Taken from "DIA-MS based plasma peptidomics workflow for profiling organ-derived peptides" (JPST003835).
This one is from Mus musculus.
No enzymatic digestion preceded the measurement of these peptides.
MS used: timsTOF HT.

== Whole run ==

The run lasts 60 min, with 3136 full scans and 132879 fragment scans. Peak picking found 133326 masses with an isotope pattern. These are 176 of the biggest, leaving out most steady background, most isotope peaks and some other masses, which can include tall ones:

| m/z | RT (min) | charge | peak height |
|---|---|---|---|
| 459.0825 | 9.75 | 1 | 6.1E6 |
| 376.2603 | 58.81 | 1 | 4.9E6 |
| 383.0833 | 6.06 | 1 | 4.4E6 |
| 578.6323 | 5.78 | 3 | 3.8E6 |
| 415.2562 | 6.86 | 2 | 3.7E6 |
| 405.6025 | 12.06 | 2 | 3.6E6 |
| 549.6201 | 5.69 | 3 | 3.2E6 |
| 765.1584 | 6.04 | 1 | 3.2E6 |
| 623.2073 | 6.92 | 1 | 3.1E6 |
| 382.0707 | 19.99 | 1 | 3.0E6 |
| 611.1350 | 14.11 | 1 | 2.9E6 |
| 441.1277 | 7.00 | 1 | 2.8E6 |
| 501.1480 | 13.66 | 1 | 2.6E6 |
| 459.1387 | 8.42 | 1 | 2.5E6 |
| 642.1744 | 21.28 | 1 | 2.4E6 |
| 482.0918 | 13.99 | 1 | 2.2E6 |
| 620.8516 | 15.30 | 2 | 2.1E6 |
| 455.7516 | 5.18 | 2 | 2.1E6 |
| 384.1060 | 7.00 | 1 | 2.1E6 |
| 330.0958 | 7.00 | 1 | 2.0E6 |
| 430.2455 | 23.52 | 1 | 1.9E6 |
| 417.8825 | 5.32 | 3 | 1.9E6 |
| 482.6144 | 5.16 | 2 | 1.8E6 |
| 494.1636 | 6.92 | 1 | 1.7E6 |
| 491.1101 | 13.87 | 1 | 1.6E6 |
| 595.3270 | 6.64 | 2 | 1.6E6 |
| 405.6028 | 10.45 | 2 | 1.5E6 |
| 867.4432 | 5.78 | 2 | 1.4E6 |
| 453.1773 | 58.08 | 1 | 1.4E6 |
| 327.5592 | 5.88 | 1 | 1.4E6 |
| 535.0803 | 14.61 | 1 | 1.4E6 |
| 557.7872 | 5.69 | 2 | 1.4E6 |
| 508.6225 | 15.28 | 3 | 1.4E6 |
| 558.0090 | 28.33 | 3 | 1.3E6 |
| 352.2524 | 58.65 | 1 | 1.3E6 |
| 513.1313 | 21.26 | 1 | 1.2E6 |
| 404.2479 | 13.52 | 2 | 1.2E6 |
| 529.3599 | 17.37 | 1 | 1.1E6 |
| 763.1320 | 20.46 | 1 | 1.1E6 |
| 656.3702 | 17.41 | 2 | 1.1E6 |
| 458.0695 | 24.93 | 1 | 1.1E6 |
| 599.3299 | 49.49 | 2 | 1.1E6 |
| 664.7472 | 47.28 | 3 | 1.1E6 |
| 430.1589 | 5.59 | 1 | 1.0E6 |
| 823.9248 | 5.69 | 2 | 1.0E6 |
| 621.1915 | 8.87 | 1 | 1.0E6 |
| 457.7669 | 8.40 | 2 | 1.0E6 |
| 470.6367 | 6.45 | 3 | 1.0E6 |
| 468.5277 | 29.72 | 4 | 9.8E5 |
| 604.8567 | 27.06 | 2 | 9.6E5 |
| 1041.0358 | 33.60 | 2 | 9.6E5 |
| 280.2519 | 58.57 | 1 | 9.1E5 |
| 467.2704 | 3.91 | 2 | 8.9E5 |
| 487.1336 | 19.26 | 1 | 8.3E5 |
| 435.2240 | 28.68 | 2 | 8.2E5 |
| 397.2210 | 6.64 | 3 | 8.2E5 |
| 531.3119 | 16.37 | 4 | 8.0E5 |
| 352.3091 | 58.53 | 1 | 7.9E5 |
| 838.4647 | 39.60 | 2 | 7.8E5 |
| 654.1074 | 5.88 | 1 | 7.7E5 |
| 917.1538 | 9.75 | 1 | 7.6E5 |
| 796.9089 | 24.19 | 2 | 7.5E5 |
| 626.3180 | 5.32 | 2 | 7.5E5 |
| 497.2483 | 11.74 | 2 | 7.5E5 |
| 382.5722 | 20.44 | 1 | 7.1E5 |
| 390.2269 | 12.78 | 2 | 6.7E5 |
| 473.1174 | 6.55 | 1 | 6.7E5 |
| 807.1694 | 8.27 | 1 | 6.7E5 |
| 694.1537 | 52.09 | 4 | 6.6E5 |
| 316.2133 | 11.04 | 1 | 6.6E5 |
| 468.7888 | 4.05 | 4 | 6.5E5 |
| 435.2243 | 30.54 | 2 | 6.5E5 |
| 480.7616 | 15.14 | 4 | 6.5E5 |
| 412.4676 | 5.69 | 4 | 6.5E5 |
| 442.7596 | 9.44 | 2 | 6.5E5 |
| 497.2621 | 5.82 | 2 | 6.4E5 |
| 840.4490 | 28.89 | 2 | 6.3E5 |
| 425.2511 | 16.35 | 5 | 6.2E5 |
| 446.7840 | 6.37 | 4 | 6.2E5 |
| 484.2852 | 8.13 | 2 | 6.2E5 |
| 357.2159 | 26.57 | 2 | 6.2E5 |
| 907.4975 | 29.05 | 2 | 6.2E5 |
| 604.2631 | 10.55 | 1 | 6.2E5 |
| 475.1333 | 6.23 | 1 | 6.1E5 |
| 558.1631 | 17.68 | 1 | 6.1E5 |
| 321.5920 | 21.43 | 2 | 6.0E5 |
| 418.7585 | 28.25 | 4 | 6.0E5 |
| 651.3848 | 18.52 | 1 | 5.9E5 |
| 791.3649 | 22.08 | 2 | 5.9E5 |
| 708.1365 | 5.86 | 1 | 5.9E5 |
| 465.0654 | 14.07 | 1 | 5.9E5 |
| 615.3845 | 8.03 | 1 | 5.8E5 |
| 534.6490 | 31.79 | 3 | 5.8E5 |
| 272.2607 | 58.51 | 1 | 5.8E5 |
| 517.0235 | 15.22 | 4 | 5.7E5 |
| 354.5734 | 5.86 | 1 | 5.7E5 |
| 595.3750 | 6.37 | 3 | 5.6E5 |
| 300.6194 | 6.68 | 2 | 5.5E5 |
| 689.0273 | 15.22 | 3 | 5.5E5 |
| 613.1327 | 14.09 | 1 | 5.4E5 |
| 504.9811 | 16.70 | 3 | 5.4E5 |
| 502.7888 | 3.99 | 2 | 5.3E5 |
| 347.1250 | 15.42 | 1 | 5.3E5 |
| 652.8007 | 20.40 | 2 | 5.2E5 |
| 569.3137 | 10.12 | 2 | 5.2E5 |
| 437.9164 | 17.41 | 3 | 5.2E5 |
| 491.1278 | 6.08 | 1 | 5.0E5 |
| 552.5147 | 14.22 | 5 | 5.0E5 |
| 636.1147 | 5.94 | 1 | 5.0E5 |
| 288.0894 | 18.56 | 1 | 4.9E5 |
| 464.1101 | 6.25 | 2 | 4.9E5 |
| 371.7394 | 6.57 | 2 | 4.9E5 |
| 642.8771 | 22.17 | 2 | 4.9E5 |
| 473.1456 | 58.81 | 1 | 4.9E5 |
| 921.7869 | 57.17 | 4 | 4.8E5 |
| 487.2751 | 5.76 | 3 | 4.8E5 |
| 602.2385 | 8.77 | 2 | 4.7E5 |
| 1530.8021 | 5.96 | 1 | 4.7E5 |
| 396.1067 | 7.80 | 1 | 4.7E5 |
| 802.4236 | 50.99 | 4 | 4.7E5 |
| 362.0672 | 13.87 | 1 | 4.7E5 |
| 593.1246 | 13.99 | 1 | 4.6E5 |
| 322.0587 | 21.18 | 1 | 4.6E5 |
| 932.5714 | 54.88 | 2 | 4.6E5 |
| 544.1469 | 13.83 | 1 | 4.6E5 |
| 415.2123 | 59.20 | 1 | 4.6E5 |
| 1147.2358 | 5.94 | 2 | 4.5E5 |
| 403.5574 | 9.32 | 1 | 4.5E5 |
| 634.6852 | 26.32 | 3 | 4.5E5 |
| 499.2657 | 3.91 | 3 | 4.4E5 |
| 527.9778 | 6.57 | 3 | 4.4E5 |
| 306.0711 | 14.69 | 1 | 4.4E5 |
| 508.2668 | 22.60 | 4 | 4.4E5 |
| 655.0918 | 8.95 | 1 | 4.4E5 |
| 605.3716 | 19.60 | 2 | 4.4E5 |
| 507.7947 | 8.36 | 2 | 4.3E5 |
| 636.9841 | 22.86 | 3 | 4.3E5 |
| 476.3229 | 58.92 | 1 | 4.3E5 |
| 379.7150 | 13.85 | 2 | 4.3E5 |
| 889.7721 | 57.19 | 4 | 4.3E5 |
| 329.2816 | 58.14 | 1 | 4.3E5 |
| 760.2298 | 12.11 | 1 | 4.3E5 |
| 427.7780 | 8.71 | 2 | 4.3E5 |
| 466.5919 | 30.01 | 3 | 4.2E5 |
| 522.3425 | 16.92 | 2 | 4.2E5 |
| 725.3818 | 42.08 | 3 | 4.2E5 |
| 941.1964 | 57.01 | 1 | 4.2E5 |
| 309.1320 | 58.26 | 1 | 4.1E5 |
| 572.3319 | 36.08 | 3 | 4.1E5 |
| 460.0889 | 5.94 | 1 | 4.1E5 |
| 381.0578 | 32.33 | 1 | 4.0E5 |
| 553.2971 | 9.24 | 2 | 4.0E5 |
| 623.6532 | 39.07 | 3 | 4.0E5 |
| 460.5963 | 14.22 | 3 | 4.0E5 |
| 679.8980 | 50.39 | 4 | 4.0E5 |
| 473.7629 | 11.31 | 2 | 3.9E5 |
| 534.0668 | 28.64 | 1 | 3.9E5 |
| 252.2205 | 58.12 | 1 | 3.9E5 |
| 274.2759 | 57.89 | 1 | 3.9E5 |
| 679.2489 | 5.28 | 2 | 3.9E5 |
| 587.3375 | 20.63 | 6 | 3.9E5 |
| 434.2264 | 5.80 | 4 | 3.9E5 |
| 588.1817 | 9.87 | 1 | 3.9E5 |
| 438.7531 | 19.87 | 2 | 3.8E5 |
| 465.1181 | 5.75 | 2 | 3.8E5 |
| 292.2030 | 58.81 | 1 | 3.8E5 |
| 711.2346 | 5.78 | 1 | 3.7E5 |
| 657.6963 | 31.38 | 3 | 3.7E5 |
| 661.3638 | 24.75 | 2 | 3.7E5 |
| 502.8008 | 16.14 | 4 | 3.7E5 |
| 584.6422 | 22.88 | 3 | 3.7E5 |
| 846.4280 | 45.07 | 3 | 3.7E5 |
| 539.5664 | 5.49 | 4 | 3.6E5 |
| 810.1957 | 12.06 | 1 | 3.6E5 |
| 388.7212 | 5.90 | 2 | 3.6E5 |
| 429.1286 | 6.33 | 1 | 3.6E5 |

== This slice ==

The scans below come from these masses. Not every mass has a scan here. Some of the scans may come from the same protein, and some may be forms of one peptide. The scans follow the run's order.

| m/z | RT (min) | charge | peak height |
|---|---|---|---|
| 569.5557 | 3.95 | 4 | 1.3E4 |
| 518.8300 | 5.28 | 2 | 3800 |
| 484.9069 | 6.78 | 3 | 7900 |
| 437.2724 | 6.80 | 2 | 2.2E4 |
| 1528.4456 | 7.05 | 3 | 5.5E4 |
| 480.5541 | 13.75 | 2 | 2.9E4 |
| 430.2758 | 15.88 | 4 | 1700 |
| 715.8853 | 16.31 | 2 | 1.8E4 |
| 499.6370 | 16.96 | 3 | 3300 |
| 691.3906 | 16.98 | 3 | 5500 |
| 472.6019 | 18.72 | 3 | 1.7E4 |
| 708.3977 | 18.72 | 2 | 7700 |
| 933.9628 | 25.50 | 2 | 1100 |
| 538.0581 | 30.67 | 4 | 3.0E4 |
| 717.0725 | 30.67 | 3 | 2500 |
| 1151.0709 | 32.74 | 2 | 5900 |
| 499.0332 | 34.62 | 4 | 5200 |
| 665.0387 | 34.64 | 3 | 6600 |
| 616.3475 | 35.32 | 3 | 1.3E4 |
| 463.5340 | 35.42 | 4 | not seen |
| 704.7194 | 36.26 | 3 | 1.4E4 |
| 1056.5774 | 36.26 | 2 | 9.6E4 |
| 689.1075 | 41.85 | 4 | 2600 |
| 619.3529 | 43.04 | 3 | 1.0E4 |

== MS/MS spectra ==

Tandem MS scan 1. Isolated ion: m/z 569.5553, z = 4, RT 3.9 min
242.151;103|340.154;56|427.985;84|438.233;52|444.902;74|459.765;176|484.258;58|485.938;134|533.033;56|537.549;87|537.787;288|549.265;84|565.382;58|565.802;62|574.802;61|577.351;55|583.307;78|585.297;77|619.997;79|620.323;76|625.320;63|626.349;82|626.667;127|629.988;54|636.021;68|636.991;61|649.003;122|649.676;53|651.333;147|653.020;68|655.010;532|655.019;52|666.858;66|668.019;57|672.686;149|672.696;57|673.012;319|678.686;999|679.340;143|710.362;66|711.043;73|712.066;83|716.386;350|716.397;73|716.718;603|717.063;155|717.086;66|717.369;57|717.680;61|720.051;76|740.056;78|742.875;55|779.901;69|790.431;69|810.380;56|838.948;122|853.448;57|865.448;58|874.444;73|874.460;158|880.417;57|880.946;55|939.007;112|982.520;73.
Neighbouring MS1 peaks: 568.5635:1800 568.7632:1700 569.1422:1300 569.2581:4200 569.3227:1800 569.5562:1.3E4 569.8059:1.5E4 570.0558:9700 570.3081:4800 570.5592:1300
Identified fragments:
790.431  y6
459.765  y7²⁺ +K
666.858  y11²⁺
444.902  y11³⁺
838.948  y14²⁺ +TKD
874.460  y15²⁺ +A
583.307  y15³⁺
655.010  y17³⁺ +SQ
678.686  y18³⁺ +A
716.386  y19³⁺ +L
740.056  y20³⁺ +A
242.151  b3 +GAL
679.340  b14²⁺
710.362  b20³⁺
779.901  y13-NH3²⁺
865.448  y15-H2O²⁺
716.718  y19³⁺ 13C
Putative IDs:
- GALASQATKDGKNDKKEEEKK: 0.99
From: 26S proteasome non-ATPase regulatory subunit 4 (Psmd4, O35226)

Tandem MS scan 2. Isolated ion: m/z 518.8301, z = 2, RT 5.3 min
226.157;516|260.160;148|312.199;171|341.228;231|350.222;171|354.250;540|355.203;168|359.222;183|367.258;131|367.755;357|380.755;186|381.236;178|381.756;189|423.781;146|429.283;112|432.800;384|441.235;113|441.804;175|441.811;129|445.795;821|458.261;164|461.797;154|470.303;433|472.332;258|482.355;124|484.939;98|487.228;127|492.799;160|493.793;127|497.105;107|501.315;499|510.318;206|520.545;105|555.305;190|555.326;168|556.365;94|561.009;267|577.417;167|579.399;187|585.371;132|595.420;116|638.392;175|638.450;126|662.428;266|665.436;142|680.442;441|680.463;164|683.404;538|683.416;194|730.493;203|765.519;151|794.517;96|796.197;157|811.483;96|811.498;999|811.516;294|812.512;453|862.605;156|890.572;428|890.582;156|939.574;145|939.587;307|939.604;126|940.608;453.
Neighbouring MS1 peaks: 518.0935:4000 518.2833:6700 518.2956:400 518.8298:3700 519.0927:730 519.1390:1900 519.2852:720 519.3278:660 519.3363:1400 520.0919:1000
Identified fragments:
260.160  y2 +IQ
458.261  y4 +TP
555.305  y5 +P
683.404  y6 +K
811.498  y7 +K
939.604  y8 +K
470.303  y8²⁺
226.157  b2 +PK
354.250  b3 +K
579.399  b5 +KP
680.442  b6 +T
890.582  b8 +PI
445.795  b8²⁺
441.235  y4-NH3
461.797  y8-NH3²⁺
662.428  b6-H2O
510.318  prec-NH3²⁺
Putative IDs:
- PKKKPTPIQ: 0.99
From: Dual specificity mitogen-activated protein kinase kinase 1 (Map2k1, P31938)

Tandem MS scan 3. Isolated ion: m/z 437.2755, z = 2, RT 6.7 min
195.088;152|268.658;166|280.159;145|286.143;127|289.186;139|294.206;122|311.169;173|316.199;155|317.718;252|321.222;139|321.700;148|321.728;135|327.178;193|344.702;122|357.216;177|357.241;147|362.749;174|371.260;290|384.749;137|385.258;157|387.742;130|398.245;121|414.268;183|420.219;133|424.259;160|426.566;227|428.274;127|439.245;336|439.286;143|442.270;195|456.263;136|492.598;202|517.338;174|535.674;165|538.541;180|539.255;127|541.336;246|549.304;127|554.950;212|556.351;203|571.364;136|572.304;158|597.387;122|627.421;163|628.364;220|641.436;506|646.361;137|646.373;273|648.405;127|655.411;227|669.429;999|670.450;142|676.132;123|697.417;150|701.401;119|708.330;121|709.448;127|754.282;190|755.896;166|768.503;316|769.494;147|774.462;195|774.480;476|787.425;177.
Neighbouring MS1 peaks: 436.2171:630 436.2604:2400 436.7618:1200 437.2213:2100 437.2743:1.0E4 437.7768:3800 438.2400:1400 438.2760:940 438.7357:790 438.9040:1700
Identified fragments:
517.338  y5
646.373  y6 +E
774.480  y7 +K
387.742  y7²⁺
357.216  b3 +VKE
556.351  b5 +KA
669.429  b6 +L
768.503  b7 +V
384.749  b7²⁺
628.364  y6-H2O
641.436  a6
428.274  prec-H2O²⁺
442.270  int. EKAL
Putative IDs:
- VKEKALVS: 0.99
From: Albumin (Alb, P07724)

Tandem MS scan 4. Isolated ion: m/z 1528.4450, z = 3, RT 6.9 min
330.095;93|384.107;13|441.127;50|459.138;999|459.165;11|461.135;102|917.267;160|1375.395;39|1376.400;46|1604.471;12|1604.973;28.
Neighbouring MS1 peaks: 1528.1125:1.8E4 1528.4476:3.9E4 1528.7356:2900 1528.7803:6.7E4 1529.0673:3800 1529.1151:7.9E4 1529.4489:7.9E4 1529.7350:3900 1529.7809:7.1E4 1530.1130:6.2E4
Identified fragments: -
Putative IDs: not identified

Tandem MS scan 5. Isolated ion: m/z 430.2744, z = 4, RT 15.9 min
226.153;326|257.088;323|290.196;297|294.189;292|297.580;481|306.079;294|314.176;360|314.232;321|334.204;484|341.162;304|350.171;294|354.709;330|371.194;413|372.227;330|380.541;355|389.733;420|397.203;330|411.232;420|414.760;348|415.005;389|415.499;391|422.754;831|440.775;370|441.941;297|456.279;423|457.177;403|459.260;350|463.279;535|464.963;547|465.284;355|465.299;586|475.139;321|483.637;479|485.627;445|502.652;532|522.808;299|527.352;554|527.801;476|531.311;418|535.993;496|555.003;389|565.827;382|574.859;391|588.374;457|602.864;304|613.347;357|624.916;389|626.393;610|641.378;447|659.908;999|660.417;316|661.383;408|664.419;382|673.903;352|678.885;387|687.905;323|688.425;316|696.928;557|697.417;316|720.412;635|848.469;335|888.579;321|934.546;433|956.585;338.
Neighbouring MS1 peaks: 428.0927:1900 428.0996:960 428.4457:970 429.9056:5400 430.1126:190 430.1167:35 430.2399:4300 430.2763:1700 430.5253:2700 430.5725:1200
Identified fragments: -
Putative IDs: unknown

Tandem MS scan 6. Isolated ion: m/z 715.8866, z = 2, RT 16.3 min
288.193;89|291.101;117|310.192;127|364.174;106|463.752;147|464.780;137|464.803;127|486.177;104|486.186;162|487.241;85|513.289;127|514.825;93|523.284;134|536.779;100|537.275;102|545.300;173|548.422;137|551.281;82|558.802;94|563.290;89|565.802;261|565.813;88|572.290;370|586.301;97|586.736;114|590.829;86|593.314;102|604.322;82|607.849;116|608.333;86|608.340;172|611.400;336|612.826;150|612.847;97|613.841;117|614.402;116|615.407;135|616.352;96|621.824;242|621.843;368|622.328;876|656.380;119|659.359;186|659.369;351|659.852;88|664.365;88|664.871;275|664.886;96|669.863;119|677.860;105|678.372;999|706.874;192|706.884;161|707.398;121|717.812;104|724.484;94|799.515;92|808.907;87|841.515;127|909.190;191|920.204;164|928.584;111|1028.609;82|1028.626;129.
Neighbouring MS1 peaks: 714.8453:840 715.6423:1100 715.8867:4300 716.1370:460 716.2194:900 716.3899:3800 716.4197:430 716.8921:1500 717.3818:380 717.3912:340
Identified fragments:
288.193  y3 +VIG
614.402  y6 +RVA
799.515  y8 +GK
1028.626  y10 +TQ
659.359  y13²⁺ +SSD
487.241  b9²⁺
536.779  b10²⁺ +V
572.290  b11²⁺ +A
621.824  b12²⁺ +V
678.372  b13²⁺ +I
486.186  b5-H2O
563.290  b11-H2O²⁺
612.826  b12-H2O²⁺
669.863  b13-NH3²⁺
706.874  prec-H2O²⁺
Putative IDs:
- [+42.0106]-ASSDTQGKRVAVIG: 0.99
From: Kynurenine 3-monooxygenase (Kmo, Q91WN4)

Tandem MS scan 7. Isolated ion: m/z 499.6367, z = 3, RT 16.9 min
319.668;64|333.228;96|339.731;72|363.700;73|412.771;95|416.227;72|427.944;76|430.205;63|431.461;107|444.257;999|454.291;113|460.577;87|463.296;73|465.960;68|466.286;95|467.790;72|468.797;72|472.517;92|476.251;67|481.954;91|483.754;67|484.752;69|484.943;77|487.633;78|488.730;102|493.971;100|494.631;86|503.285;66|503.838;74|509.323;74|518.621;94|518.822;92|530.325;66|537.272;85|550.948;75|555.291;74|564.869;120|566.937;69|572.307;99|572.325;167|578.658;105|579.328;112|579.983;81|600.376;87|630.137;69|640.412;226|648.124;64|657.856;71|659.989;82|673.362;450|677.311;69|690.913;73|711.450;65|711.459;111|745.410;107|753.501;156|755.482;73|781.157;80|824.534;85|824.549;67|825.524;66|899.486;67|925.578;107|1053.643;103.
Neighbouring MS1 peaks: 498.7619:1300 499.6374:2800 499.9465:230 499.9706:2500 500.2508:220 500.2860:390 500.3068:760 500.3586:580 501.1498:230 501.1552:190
Identified fragments:
444.257  y4
572.307  y5 +Q
673.362  y6 +T
640.412  b5
753.501  b6 +L
824.534  b7 +A
412.771  b7²⁺
925.578  b8 +T
463.296  b8²⁺
1053.643  b9 +Q
555.291  y5-NH3
363.700  y7-H2O²⁺
454.291  b8-H2O²⁺
Putative IDs:
- KRLLELATQPART: 0.90
From: Transmembrane protein 192 (Tmem192, Q9CXT7)

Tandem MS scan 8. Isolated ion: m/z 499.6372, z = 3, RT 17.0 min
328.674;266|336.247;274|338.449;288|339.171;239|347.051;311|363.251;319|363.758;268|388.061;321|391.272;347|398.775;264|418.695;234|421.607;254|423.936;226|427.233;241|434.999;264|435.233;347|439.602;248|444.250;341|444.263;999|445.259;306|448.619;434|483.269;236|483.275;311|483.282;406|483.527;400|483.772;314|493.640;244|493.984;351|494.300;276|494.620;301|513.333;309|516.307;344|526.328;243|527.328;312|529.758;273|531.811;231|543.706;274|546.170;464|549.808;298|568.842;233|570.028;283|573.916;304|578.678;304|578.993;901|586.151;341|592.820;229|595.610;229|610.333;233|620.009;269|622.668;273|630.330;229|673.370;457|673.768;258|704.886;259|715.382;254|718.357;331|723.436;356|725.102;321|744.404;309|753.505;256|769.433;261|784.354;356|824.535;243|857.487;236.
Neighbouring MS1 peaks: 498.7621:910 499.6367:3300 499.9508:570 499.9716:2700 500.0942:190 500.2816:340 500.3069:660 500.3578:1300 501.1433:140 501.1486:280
The same precursor as scan 7 and at about the same time. Recurring here: that scan's b6, b7, y4 and y6.
Identified fragments:
444.263  y4
673.370  y6 +TQ
744.404  y7 +A
857.487  y8 +L
753.505  b6
824.535  b7 +A
527.328  b9²⁺ +TQ
427.233  y4-NH3
328.674  y6-NH3²⁺
493.640  prec-H2O³⁺
Putative IDs:
- KRLLELATQPART: 0.90
From: Transmembrane protein 192 (Tmem192, Q9CXT7)

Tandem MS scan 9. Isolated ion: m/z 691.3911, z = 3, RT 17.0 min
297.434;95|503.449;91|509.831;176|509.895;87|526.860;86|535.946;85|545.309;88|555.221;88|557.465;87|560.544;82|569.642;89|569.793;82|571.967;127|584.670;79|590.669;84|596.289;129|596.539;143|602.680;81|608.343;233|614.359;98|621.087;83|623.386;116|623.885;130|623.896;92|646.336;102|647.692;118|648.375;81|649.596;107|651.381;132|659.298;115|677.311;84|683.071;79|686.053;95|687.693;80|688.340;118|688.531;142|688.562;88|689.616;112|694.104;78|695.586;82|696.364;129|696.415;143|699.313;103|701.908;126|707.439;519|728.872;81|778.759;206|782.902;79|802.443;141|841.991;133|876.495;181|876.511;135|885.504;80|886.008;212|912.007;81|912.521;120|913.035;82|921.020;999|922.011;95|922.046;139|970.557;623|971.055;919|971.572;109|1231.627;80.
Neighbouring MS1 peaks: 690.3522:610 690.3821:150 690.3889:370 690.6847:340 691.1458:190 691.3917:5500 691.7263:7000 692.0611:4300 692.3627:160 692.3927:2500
Identified fragments:
659.298  y7
509.831  b9²⁺
623.386  b11²⁺ +LN
707.439  b13²⁺ +PA
841.991  b16²⁺ +PDG
885.504  b17²⁺ +S
921.020  b18²⁺ +A
970.557  b19²⁺ +V
876.495  b17-H2O²⁺
912.007  b18-H2O²⁺
912.521  b18-NH3²⁺
623.885  b11²⁺ 13C
971.055  b19²⁺ 13C
Putative IDs:
- PKKKPTPIQLNPAPDGSAVN: 0.90
From: Dual specificity mitogen-activated protein kinase kinase 1 (Map2k1, P31938)

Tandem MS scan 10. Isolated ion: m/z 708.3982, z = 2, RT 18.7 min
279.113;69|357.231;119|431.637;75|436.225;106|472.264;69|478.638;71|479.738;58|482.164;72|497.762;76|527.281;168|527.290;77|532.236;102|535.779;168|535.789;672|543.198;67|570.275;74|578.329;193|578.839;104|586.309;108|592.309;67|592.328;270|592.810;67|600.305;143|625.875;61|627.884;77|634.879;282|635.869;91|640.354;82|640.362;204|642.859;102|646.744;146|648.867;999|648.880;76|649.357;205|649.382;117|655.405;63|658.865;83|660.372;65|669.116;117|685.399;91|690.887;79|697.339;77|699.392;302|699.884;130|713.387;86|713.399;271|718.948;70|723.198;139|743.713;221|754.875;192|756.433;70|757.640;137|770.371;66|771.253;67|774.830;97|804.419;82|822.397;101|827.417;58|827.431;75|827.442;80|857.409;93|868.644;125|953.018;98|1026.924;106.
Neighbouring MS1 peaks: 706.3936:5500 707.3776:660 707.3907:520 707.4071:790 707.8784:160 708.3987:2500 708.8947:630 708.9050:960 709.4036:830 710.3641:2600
Identified fragments:
357.231  b3 +ISR
600.305  b5 +EN
713.399  b6 +L
827.442  b7 +N
535.779  b9²⁺ +KD
592.328  b10²⁺ +L
648.867  b11²⁺ +L
685.399  y6-H2O
642.859  y11-H2O²⁺
527.281  b9-NH3²⁺
640.354  b11-NH3²⁺
699.392  prec-H2O²⁺
699.884  prec-NH3²⁺
Putative IDs:
- ISRENLNKDLLT: 0.99
From: Kynurenine 3-monooxygenase (Kmo, Q91WN4)

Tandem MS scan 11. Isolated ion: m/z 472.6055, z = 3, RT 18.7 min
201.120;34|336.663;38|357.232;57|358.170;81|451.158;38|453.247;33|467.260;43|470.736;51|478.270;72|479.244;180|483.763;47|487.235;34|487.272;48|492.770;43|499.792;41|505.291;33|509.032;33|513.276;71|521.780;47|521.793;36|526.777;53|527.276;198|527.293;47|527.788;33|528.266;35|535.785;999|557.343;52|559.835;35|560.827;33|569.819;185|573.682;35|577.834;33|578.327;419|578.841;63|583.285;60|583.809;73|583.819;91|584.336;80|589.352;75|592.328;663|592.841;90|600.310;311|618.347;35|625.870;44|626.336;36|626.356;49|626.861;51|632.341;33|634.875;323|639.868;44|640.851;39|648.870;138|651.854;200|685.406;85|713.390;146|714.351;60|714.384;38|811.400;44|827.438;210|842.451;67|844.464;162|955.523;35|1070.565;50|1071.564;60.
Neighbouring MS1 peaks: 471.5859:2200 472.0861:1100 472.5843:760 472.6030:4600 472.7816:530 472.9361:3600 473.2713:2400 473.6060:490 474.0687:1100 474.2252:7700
The same neutral mass as scan 10, at another charge and at about the same time. The peaks in common include scan 10's b5, b6, b7, b9²⁺, b10²⁺ and b11²⁺.
Identified fragments:
589.352  y5
651.854  y11²⁺
201.120  b2 +IS
600.310  b5 +REN
713.390  b6 +L
827.438  b7 +N
955.523  b8 +K
478.270  b8²⁺
1070.565  b9 +D
535.785  b9²⁺
592.328  b10²⁺ +L
648.870  b11²⁺ +L
521.780  y9-NH3²⁺
583.285  b5-NH3
526.777  b9-H2O²⁺
527.276  b9-NH3²⁺
583.809  b10-NH3²⁺
639.868  b11-H2O²⁺
358.170  int. NKD
513.276  int. RENL
1071.564  b9 13C
Putative IDs:
- ISRENLNKDLLT: 0.90
From: Kynurenine 3-monooxygenase (Kmo, Q91WN4)

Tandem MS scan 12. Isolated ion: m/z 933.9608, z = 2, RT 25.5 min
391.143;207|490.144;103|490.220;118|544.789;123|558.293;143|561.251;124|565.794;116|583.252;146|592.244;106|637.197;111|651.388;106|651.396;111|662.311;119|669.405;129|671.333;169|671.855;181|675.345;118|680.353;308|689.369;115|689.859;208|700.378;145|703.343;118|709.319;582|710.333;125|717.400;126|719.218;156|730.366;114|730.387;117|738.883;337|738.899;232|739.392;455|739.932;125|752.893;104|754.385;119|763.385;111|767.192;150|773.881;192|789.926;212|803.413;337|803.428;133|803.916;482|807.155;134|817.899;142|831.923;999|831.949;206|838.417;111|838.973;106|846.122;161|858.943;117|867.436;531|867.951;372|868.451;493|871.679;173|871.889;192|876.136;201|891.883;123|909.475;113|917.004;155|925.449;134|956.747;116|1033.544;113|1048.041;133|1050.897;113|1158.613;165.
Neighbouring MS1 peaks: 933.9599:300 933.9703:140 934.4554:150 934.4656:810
Identified fragments:
391.143  y4
490.220  y5 +V
561.251  y6 +A
662.311  y7 +T
1158.613  y12
709.319  b6
1033.544  b9 +KPV
689.369  b13²⁺
738.883  b14²⁺ +V
803.413  b15²⁺ +E
831.923  b16²⁺ +G
867.436  b17²⁺ +A
592.244  b5-H2O
680.353  b13-H2O²⁺
730.387  b14-NH3²⁺
858.943  b17-NH3²⁺
925.449  prec-NH3²⁺
739.392  b14²⁺ 13C
803.916  b15²⁺ 13C
Putative IDs:
- EGPYYVKPVATTAVEGAD: 0.99
From: 26S proteasome non-ATPase regulatory subunit 5 (Psmd5, Q8BJY1)

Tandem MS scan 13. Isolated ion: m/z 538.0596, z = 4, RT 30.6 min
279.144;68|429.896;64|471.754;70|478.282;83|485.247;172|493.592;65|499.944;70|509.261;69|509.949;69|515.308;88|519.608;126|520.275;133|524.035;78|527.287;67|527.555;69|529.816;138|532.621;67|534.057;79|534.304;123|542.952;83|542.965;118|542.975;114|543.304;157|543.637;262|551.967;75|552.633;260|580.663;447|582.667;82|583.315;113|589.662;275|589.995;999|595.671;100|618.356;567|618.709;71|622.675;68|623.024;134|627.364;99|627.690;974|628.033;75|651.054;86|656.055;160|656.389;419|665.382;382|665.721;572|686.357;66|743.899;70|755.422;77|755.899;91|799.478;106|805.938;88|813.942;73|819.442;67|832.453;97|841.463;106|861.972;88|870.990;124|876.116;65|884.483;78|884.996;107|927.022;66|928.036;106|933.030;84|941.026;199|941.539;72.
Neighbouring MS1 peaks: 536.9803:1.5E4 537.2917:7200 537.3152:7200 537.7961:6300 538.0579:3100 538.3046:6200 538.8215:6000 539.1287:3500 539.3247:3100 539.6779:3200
Identified fragments:
755.422  y14²⁺
543.304  b4
485.247  b9²⁺
583.315  b11²⁺ +PV
884.483  b16²⁺
589.995  b16³⁺
941.026  b17²⁺ +L
627.690  b17³⁺
665.382  b18³⁺ +L
819.442  b15-NH3²⁺
515.308  a4
665.721  b18³⁺ 13C
Putative IDs:
- RETRPGSGQPVRFSVLLLH: 0.90
From: Putative protein-lysine deacylase ABHD14B (Abhd14b, Q8VCR7)

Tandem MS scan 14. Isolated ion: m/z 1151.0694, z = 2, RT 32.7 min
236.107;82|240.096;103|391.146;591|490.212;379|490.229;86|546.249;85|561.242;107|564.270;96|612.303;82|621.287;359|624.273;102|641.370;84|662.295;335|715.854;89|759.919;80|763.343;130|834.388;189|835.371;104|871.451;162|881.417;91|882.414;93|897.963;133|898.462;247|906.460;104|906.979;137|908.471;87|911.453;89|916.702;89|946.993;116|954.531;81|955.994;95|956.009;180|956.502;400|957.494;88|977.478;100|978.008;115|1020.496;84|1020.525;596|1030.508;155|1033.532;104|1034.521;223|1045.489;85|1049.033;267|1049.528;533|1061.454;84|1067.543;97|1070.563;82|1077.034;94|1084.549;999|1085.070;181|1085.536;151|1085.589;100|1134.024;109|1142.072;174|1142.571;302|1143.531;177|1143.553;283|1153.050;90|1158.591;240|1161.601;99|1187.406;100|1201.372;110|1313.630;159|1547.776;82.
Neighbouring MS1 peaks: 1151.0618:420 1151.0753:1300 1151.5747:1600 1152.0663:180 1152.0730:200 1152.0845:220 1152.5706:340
Compared with scan 12, this peptide measures about 434.22 Da heavier. The peaks in common include that scan's y4, y5, y6, y7 and y12. Moved by the same mass, divided by the ion's charge: that scan's b6 to 1143.531 (b10 here), b13²⁺ to 906.460 (b17²⁺ here), b14²⁺ to 955.994 (b18²⁺ here), b15²⁺ to 1020.525 (b19²⁺ here), b16²⁺ to 1049.033 (b20²⁺ here).
Identified fragments:
391.146  y4
490.212  y5 +V
561.242  y6 +A
662.295  y7 +T
763.343  y8 +T
834.388  y9 +A
1030.508  y11 +PV
1158.591  y12 +K
977.478  y19²⁺
564.270  b5
621.287  b6 +G
881.417  b8 +PY
1143.531  b10 +YV
906.460  b17²⁺
955.994  b18²⁺ +V
1020.525  b19²⁺ +E
1049.033  b20²⁺ +G
1084.549  b21²⁺ +A
546.249  b5-H2O
897.963  b17-NH3²⁺
946.993  b18-H2O²⁺
1142.072  prec-H2O²⁺
1142.571  prec-NH3²⁺
882.414  b8 13C
898.462  b17-NH3²⁺ 13C
1049.528  b20²⁺ 13C
Putative IDs:
- AYLSEGPYYVKPVATTAVEGAD: 0.99
From: 26S proteasome non-ATPase regulatory subunit 5 (Psmd5, Q8BJY1)

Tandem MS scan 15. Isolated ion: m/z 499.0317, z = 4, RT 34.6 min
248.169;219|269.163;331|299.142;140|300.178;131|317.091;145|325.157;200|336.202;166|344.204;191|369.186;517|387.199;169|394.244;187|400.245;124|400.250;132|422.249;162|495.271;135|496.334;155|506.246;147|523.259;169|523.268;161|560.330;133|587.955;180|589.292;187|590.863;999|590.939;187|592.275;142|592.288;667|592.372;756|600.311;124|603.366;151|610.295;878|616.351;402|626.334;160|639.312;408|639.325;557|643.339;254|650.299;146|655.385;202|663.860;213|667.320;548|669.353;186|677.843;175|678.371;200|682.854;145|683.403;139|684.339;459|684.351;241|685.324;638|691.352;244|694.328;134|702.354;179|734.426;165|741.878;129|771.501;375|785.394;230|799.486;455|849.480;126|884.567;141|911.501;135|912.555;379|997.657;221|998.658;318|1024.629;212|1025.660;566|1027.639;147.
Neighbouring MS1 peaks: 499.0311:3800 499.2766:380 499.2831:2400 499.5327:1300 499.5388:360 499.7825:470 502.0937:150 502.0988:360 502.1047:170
Identified fragments:
269.163  y2 +LH
248.169  y4²⁺ +LL
590.863  y10²⁺
394.244  y10³⁺
683.403  y12²⁺ +GQ
387.199  b3 +ETR
685.324  b7
369.186  b3-H2O
523.259  b5-H2O
610.295  b6-H2O
667.320  b7-H2O
691.352  b13-H2O²⁺
Putative IDs:
- ETRPGSGQPVRFSVLLLH: 0.90
From: Putative protein-lysine deacylase ABHD14B (Abhd14b, Q8VCR7)

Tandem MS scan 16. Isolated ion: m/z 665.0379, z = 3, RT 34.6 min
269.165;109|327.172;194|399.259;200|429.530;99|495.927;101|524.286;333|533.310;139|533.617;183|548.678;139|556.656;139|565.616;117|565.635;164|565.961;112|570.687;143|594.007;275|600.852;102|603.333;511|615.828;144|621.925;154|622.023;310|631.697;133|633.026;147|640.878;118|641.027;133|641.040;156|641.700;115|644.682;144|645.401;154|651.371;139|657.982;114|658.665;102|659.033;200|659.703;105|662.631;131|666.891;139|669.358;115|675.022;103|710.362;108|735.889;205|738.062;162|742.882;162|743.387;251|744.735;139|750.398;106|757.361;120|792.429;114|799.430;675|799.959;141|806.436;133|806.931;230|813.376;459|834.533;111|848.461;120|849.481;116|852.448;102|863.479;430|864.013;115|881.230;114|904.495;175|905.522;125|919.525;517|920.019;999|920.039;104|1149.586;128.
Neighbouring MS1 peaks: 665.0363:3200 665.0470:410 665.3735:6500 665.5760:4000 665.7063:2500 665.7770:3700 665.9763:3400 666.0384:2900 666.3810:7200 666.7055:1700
Identified fragments:
269.165  y2 +LH
622.023  y17³⁺
813.376  b8
806.436  b15²⁺
919.525  b17²⁺ +LL
659.033  prec-H2O³⁺
806.931  b15²⁺ 13C
920.019  b17²⁺ 13C
Putative IDs:
- ETRPGSGQPVRFSVLLLH: 0.60
From: Putative protein-lysine deacylase ABHD14B (Abhd14b, Q8VCR7), if the peptide is right

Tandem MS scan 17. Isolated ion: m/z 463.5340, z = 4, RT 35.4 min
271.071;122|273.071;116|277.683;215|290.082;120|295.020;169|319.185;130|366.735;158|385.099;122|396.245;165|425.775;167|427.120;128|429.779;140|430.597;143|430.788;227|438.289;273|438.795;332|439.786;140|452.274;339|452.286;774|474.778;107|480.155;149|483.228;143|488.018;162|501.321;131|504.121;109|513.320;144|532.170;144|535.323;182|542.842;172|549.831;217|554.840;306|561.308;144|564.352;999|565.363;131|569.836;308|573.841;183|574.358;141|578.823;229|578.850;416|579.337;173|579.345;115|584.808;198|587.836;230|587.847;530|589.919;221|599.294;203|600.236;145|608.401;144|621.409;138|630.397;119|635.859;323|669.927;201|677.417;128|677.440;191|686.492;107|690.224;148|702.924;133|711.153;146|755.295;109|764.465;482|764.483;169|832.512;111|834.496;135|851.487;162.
Identified fragments:
564.352  y4
677.440  y5 +I
764.465  y6 +S
851.487  y7 +S
474.778  y8²⁺ +P
277.683  b4²⁺
452.286  b7²⁺ +VHL
587.847  b10²⁺ +PSS
535.323  b9-H2O²⁺
578.850  b10-H2O²⁺
579.337  b10-NH3²⁺
Putative IDs:
- QRLRVHLPSSIYRLL: 0.90
From: Putative helicase MOV-10 (Mov10, P23249)

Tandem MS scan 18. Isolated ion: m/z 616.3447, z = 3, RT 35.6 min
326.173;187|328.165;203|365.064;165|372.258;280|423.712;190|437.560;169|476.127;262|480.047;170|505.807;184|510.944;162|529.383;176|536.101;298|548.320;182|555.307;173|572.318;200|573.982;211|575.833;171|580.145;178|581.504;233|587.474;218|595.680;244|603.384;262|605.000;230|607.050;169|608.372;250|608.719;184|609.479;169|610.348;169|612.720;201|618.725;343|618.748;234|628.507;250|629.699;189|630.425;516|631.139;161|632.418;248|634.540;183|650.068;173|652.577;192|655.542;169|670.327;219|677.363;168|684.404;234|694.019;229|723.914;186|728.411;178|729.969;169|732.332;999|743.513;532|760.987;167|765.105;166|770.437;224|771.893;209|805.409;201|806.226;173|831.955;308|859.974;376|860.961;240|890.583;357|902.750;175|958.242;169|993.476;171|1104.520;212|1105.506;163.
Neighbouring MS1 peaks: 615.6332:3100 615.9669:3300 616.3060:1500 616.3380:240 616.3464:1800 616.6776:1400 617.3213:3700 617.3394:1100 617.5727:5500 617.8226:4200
Identified fragments:
529.383  y4
630.425  y5 +T
743.513  y6 +I
372.258  y6²⁺
890.583  y7 +F
859.974  y15²⁺
732.332  b7
1104.520  b10 +PQF
771.893  b14-NH3²⁺
610.348  prec-H2O³⁺
Putative IDs:
- KGPNGYDPQFITKLLR: 0.90
From: Putative helicase MOV-10 (Mov10, P23249)

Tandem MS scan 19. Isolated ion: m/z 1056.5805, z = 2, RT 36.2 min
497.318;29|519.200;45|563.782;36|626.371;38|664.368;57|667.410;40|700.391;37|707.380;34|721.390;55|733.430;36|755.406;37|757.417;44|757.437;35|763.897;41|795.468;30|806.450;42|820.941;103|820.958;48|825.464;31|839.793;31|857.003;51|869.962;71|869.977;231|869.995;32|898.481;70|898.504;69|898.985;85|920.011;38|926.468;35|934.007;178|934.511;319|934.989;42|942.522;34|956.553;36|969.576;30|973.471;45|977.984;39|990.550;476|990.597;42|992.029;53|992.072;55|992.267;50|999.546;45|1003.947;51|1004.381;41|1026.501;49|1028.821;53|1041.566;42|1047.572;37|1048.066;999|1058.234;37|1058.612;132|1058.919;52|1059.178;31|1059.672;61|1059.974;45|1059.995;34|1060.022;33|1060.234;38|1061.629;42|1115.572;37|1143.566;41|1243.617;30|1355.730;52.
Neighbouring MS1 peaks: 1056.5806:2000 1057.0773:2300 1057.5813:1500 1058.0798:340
Identified fragments:
700.391  y8
757.417  y9 +G
969.576  y11 +VI
956.553  y20²⁺
973.471  b9
1143.566  b11 +VA
1355.730  b13 +VI
763.897  b16²⁺ +GGG
869.977  b18²⁺ +LV
898.481  b19²⁺ +G
934.007  b20²⁺ +A
990.550  b21²⁺ +L
563.782  b11-NH3²⁺
1047.572  prec-H2O²⁺
1048.066  prec-NH3²⁺
898.985  b19²⁺ 13C
934.511  b20²⁺ 13C
Putative IDs:
- [+42.0106]-ASSDTQGKRVAVIGGGLVGALN: 0.90
From: Kynurenine 3-monooxygenase (Kmo, Q91WN4)

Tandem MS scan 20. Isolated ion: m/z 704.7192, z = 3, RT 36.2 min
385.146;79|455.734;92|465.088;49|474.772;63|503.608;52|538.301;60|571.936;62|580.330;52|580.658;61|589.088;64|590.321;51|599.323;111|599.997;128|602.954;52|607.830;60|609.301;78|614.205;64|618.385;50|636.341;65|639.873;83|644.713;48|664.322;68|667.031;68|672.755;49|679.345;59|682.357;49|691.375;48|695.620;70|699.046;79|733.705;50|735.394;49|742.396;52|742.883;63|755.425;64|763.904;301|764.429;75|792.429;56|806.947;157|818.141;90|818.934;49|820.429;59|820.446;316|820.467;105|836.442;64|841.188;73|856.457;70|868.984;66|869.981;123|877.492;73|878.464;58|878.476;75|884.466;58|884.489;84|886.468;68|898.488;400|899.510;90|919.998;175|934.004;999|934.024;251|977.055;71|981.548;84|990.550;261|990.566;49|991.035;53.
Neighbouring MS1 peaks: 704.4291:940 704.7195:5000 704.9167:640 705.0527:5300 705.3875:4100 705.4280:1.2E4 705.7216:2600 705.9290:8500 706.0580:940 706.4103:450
Same neutral mass as scan 19, in a different charge state and at about the same time. The peaks in common include scan 19's b16²⁺, b18²⁺, b19²⁺, b20²⁺ and b21²⁺.
Identified fragments:
735.394  b15²⁺
763.904  b16²⁺ +G
820.446  b17²⁺ +L
869.981  b18²⁺ +V
898.488  b19²⁺ +G
934.004  b20²⁺ +A
990.550  b21²⁺ +L
981.548  b21-H2O²⁺
699.046  prec-NH3³⁺
Putative IDs:
- [+42.0106]-ASSDTQGKRVAVIGGGLVGALN: 0.90
From: Kynurenine 3-monooxygenase (Kmo, Q91WN4)

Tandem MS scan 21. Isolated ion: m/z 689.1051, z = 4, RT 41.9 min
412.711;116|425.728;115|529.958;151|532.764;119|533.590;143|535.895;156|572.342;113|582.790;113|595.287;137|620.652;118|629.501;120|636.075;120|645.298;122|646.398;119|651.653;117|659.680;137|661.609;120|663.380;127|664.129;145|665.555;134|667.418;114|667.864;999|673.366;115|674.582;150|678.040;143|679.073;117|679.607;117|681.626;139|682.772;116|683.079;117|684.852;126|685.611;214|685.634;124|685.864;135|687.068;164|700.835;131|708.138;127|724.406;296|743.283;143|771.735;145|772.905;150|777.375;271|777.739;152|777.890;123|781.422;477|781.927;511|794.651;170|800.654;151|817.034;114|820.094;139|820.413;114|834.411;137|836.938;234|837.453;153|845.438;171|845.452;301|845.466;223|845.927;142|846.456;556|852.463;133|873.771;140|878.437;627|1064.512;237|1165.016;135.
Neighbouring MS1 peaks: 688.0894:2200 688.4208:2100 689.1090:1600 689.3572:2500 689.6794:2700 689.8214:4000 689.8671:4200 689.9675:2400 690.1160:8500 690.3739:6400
Identified fragments:
595.287  y5
667.864  y12²⁺
724.406  y13²⁺ +L
781.422  y14²⁺ +N
845.452  y15²⁺ +Q
659.680  y17³⁺ +TW
777.375  b7
878.437  b8 +T
1064.512  b9 +W
532.764  b9²⁺
845.927  b15²⁺
772.905  y14-NH3²⁺
645.298  b11-NH3²⁺
836.938  b15-H2O²⁺
684.852  prec-NH3⁴⁺
781.927  y14²⁺ 13C
Putative IDs:
- GIRFSSETWQNLGTLQRLAEAGYR: 0.90
From: Putative protein-lysine deacylase ABHD14B (Abhd14b, Q8VCR7)

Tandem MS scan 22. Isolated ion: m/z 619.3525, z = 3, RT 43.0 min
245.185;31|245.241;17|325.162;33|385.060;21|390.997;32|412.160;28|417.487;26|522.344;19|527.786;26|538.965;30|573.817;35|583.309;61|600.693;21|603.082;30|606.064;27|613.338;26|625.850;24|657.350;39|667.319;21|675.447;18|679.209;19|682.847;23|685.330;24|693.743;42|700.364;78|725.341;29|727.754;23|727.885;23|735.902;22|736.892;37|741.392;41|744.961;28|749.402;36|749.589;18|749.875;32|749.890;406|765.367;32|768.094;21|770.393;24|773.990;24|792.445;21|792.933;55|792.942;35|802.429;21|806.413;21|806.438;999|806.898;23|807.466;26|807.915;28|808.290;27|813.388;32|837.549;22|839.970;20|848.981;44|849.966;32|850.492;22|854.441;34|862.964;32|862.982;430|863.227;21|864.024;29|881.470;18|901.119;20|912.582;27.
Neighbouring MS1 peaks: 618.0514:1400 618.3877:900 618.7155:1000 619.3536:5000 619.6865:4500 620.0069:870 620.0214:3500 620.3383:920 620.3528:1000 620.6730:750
Identified fragments:
245.185  y2 +LL
522.344  y9²⁺
685.330  b7
813.388  b8 +Q
583.309  b11²⁺ +PVR
700.364  b13²⁺ +FS
749.890  b14²⁺ +V
806.438  b15²⁺ +L
862.982  b16²⁺ +L
667.319  b7-H2O
741.392  b14-NH3²⁺
Putative IDs:
- ETRPGSGQPVRFSVLLL: 0.90
From: Putative protein-lysine deacylase ABHD14B (Abhd14b, Q8VCR7)

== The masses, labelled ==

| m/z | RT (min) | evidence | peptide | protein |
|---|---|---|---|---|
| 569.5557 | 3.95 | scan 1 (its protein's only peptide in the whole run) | GALASQATKDGKNDKKEEEKK | Psmd4 (rests on one peptide) |
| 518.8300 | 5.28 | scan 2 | PKKKPTPIQ | Map2k1 |
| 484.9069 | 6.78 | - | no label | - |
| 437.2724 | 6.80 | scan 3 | VKEKALVS | Alb |
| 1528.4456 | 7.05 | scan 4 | no label | - |
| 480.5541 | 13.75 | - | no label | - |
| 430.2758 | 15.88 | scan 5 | no label | - |
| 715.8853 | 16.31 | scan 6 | [+42.0106]-ASSDTQGKRVAVIG | Kmo |
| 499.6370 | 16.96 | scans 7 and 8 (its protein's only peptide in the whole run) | KRLLELATQPART | Tmem192 (rests on one peptide) |
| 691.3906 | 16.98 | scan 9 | PKKKPTPIQLNPAPDGSAVN | Map2k1 |
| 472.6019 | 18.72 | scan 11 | ISRENLNKDLLT | Kmo |
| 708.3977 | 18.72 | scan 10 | ISRENLNKDLLT | Kmo |
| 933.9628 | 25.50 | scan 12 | EGPYYVKPVATTAVEGAD | Psmd5 |
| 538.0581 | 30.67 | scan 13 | RETRPGSGQPVRFSVLLLH | Abhd14b |
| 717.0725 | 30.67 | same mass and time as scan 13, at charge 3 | RETRPGSGQPVRFSVLLLH | Abhd14b |
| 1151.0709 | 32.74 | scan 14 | AYLSEGPYYVKPVATTAVEGAD | Psmd5 |
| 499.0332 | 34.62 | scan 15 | ETRPGSGQPVRFSVLLLH | Abhd14b |
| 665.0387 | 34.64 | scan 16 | ETRPGSGQPVRFSVLLLH (uncertain) | Abhd14b, if the peptide is right |
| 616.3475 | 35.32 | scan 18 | KGPNGYDPQFITKLLR | Mov10 |
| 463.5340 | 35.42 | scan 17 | QRLRVHLPSSIYRLL | Mov10 |
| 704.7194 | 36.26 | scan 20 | [+42.0106]-ASSDTQGKRVAVIGGGLVGALN | Kmo |
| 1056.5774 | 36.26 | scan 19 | [+42.0106]-ASSDTQGKRVAVIGGGLVGALN | Kmo |
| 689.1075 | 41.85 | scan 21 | GIRFSSETWQNLGTLQRLAEAGYR | Abhd14b |
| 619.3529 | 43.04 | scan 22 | ETRPGSGQPVRFSVLLL | Abhd14b |

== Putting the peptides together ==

- Scans 2 and 9: 2 peptides of Dual specificity mitogen-activated protein kinase kinase 1 (Map2k1, P31938). These scans cover residues 2-21 of its 393 residues.
- Scans 6, 10, 11, 19 and 20: 3 peptides of Kynurenine 3-monooxygenase (Kmo, Q91WN4). These scans cover residues 2-23 and 109-120 of its 479 residues.
- Scans 12 and 14: 2 peptides of 26S proteasome non-ATPase regulatory subunit 5 (Psmd5, Q8BJY1). These scans cover residues 483-504 of its 504 residues.
- Scans 13, 15, 21 and 22: 4 peptides of Putative protein-lysine deacylase ABHD14B (Abhd14b, Q8VCR7). These scans cover residues 21-63 of its 210 residues. Scan 16 may belong here too.
- Scans 17 and 18: 2 peptides of Putative helicase MOV-10 (Mov10, P23249). These scans cover residues 566-580 and 716-731 of its 1004 residues.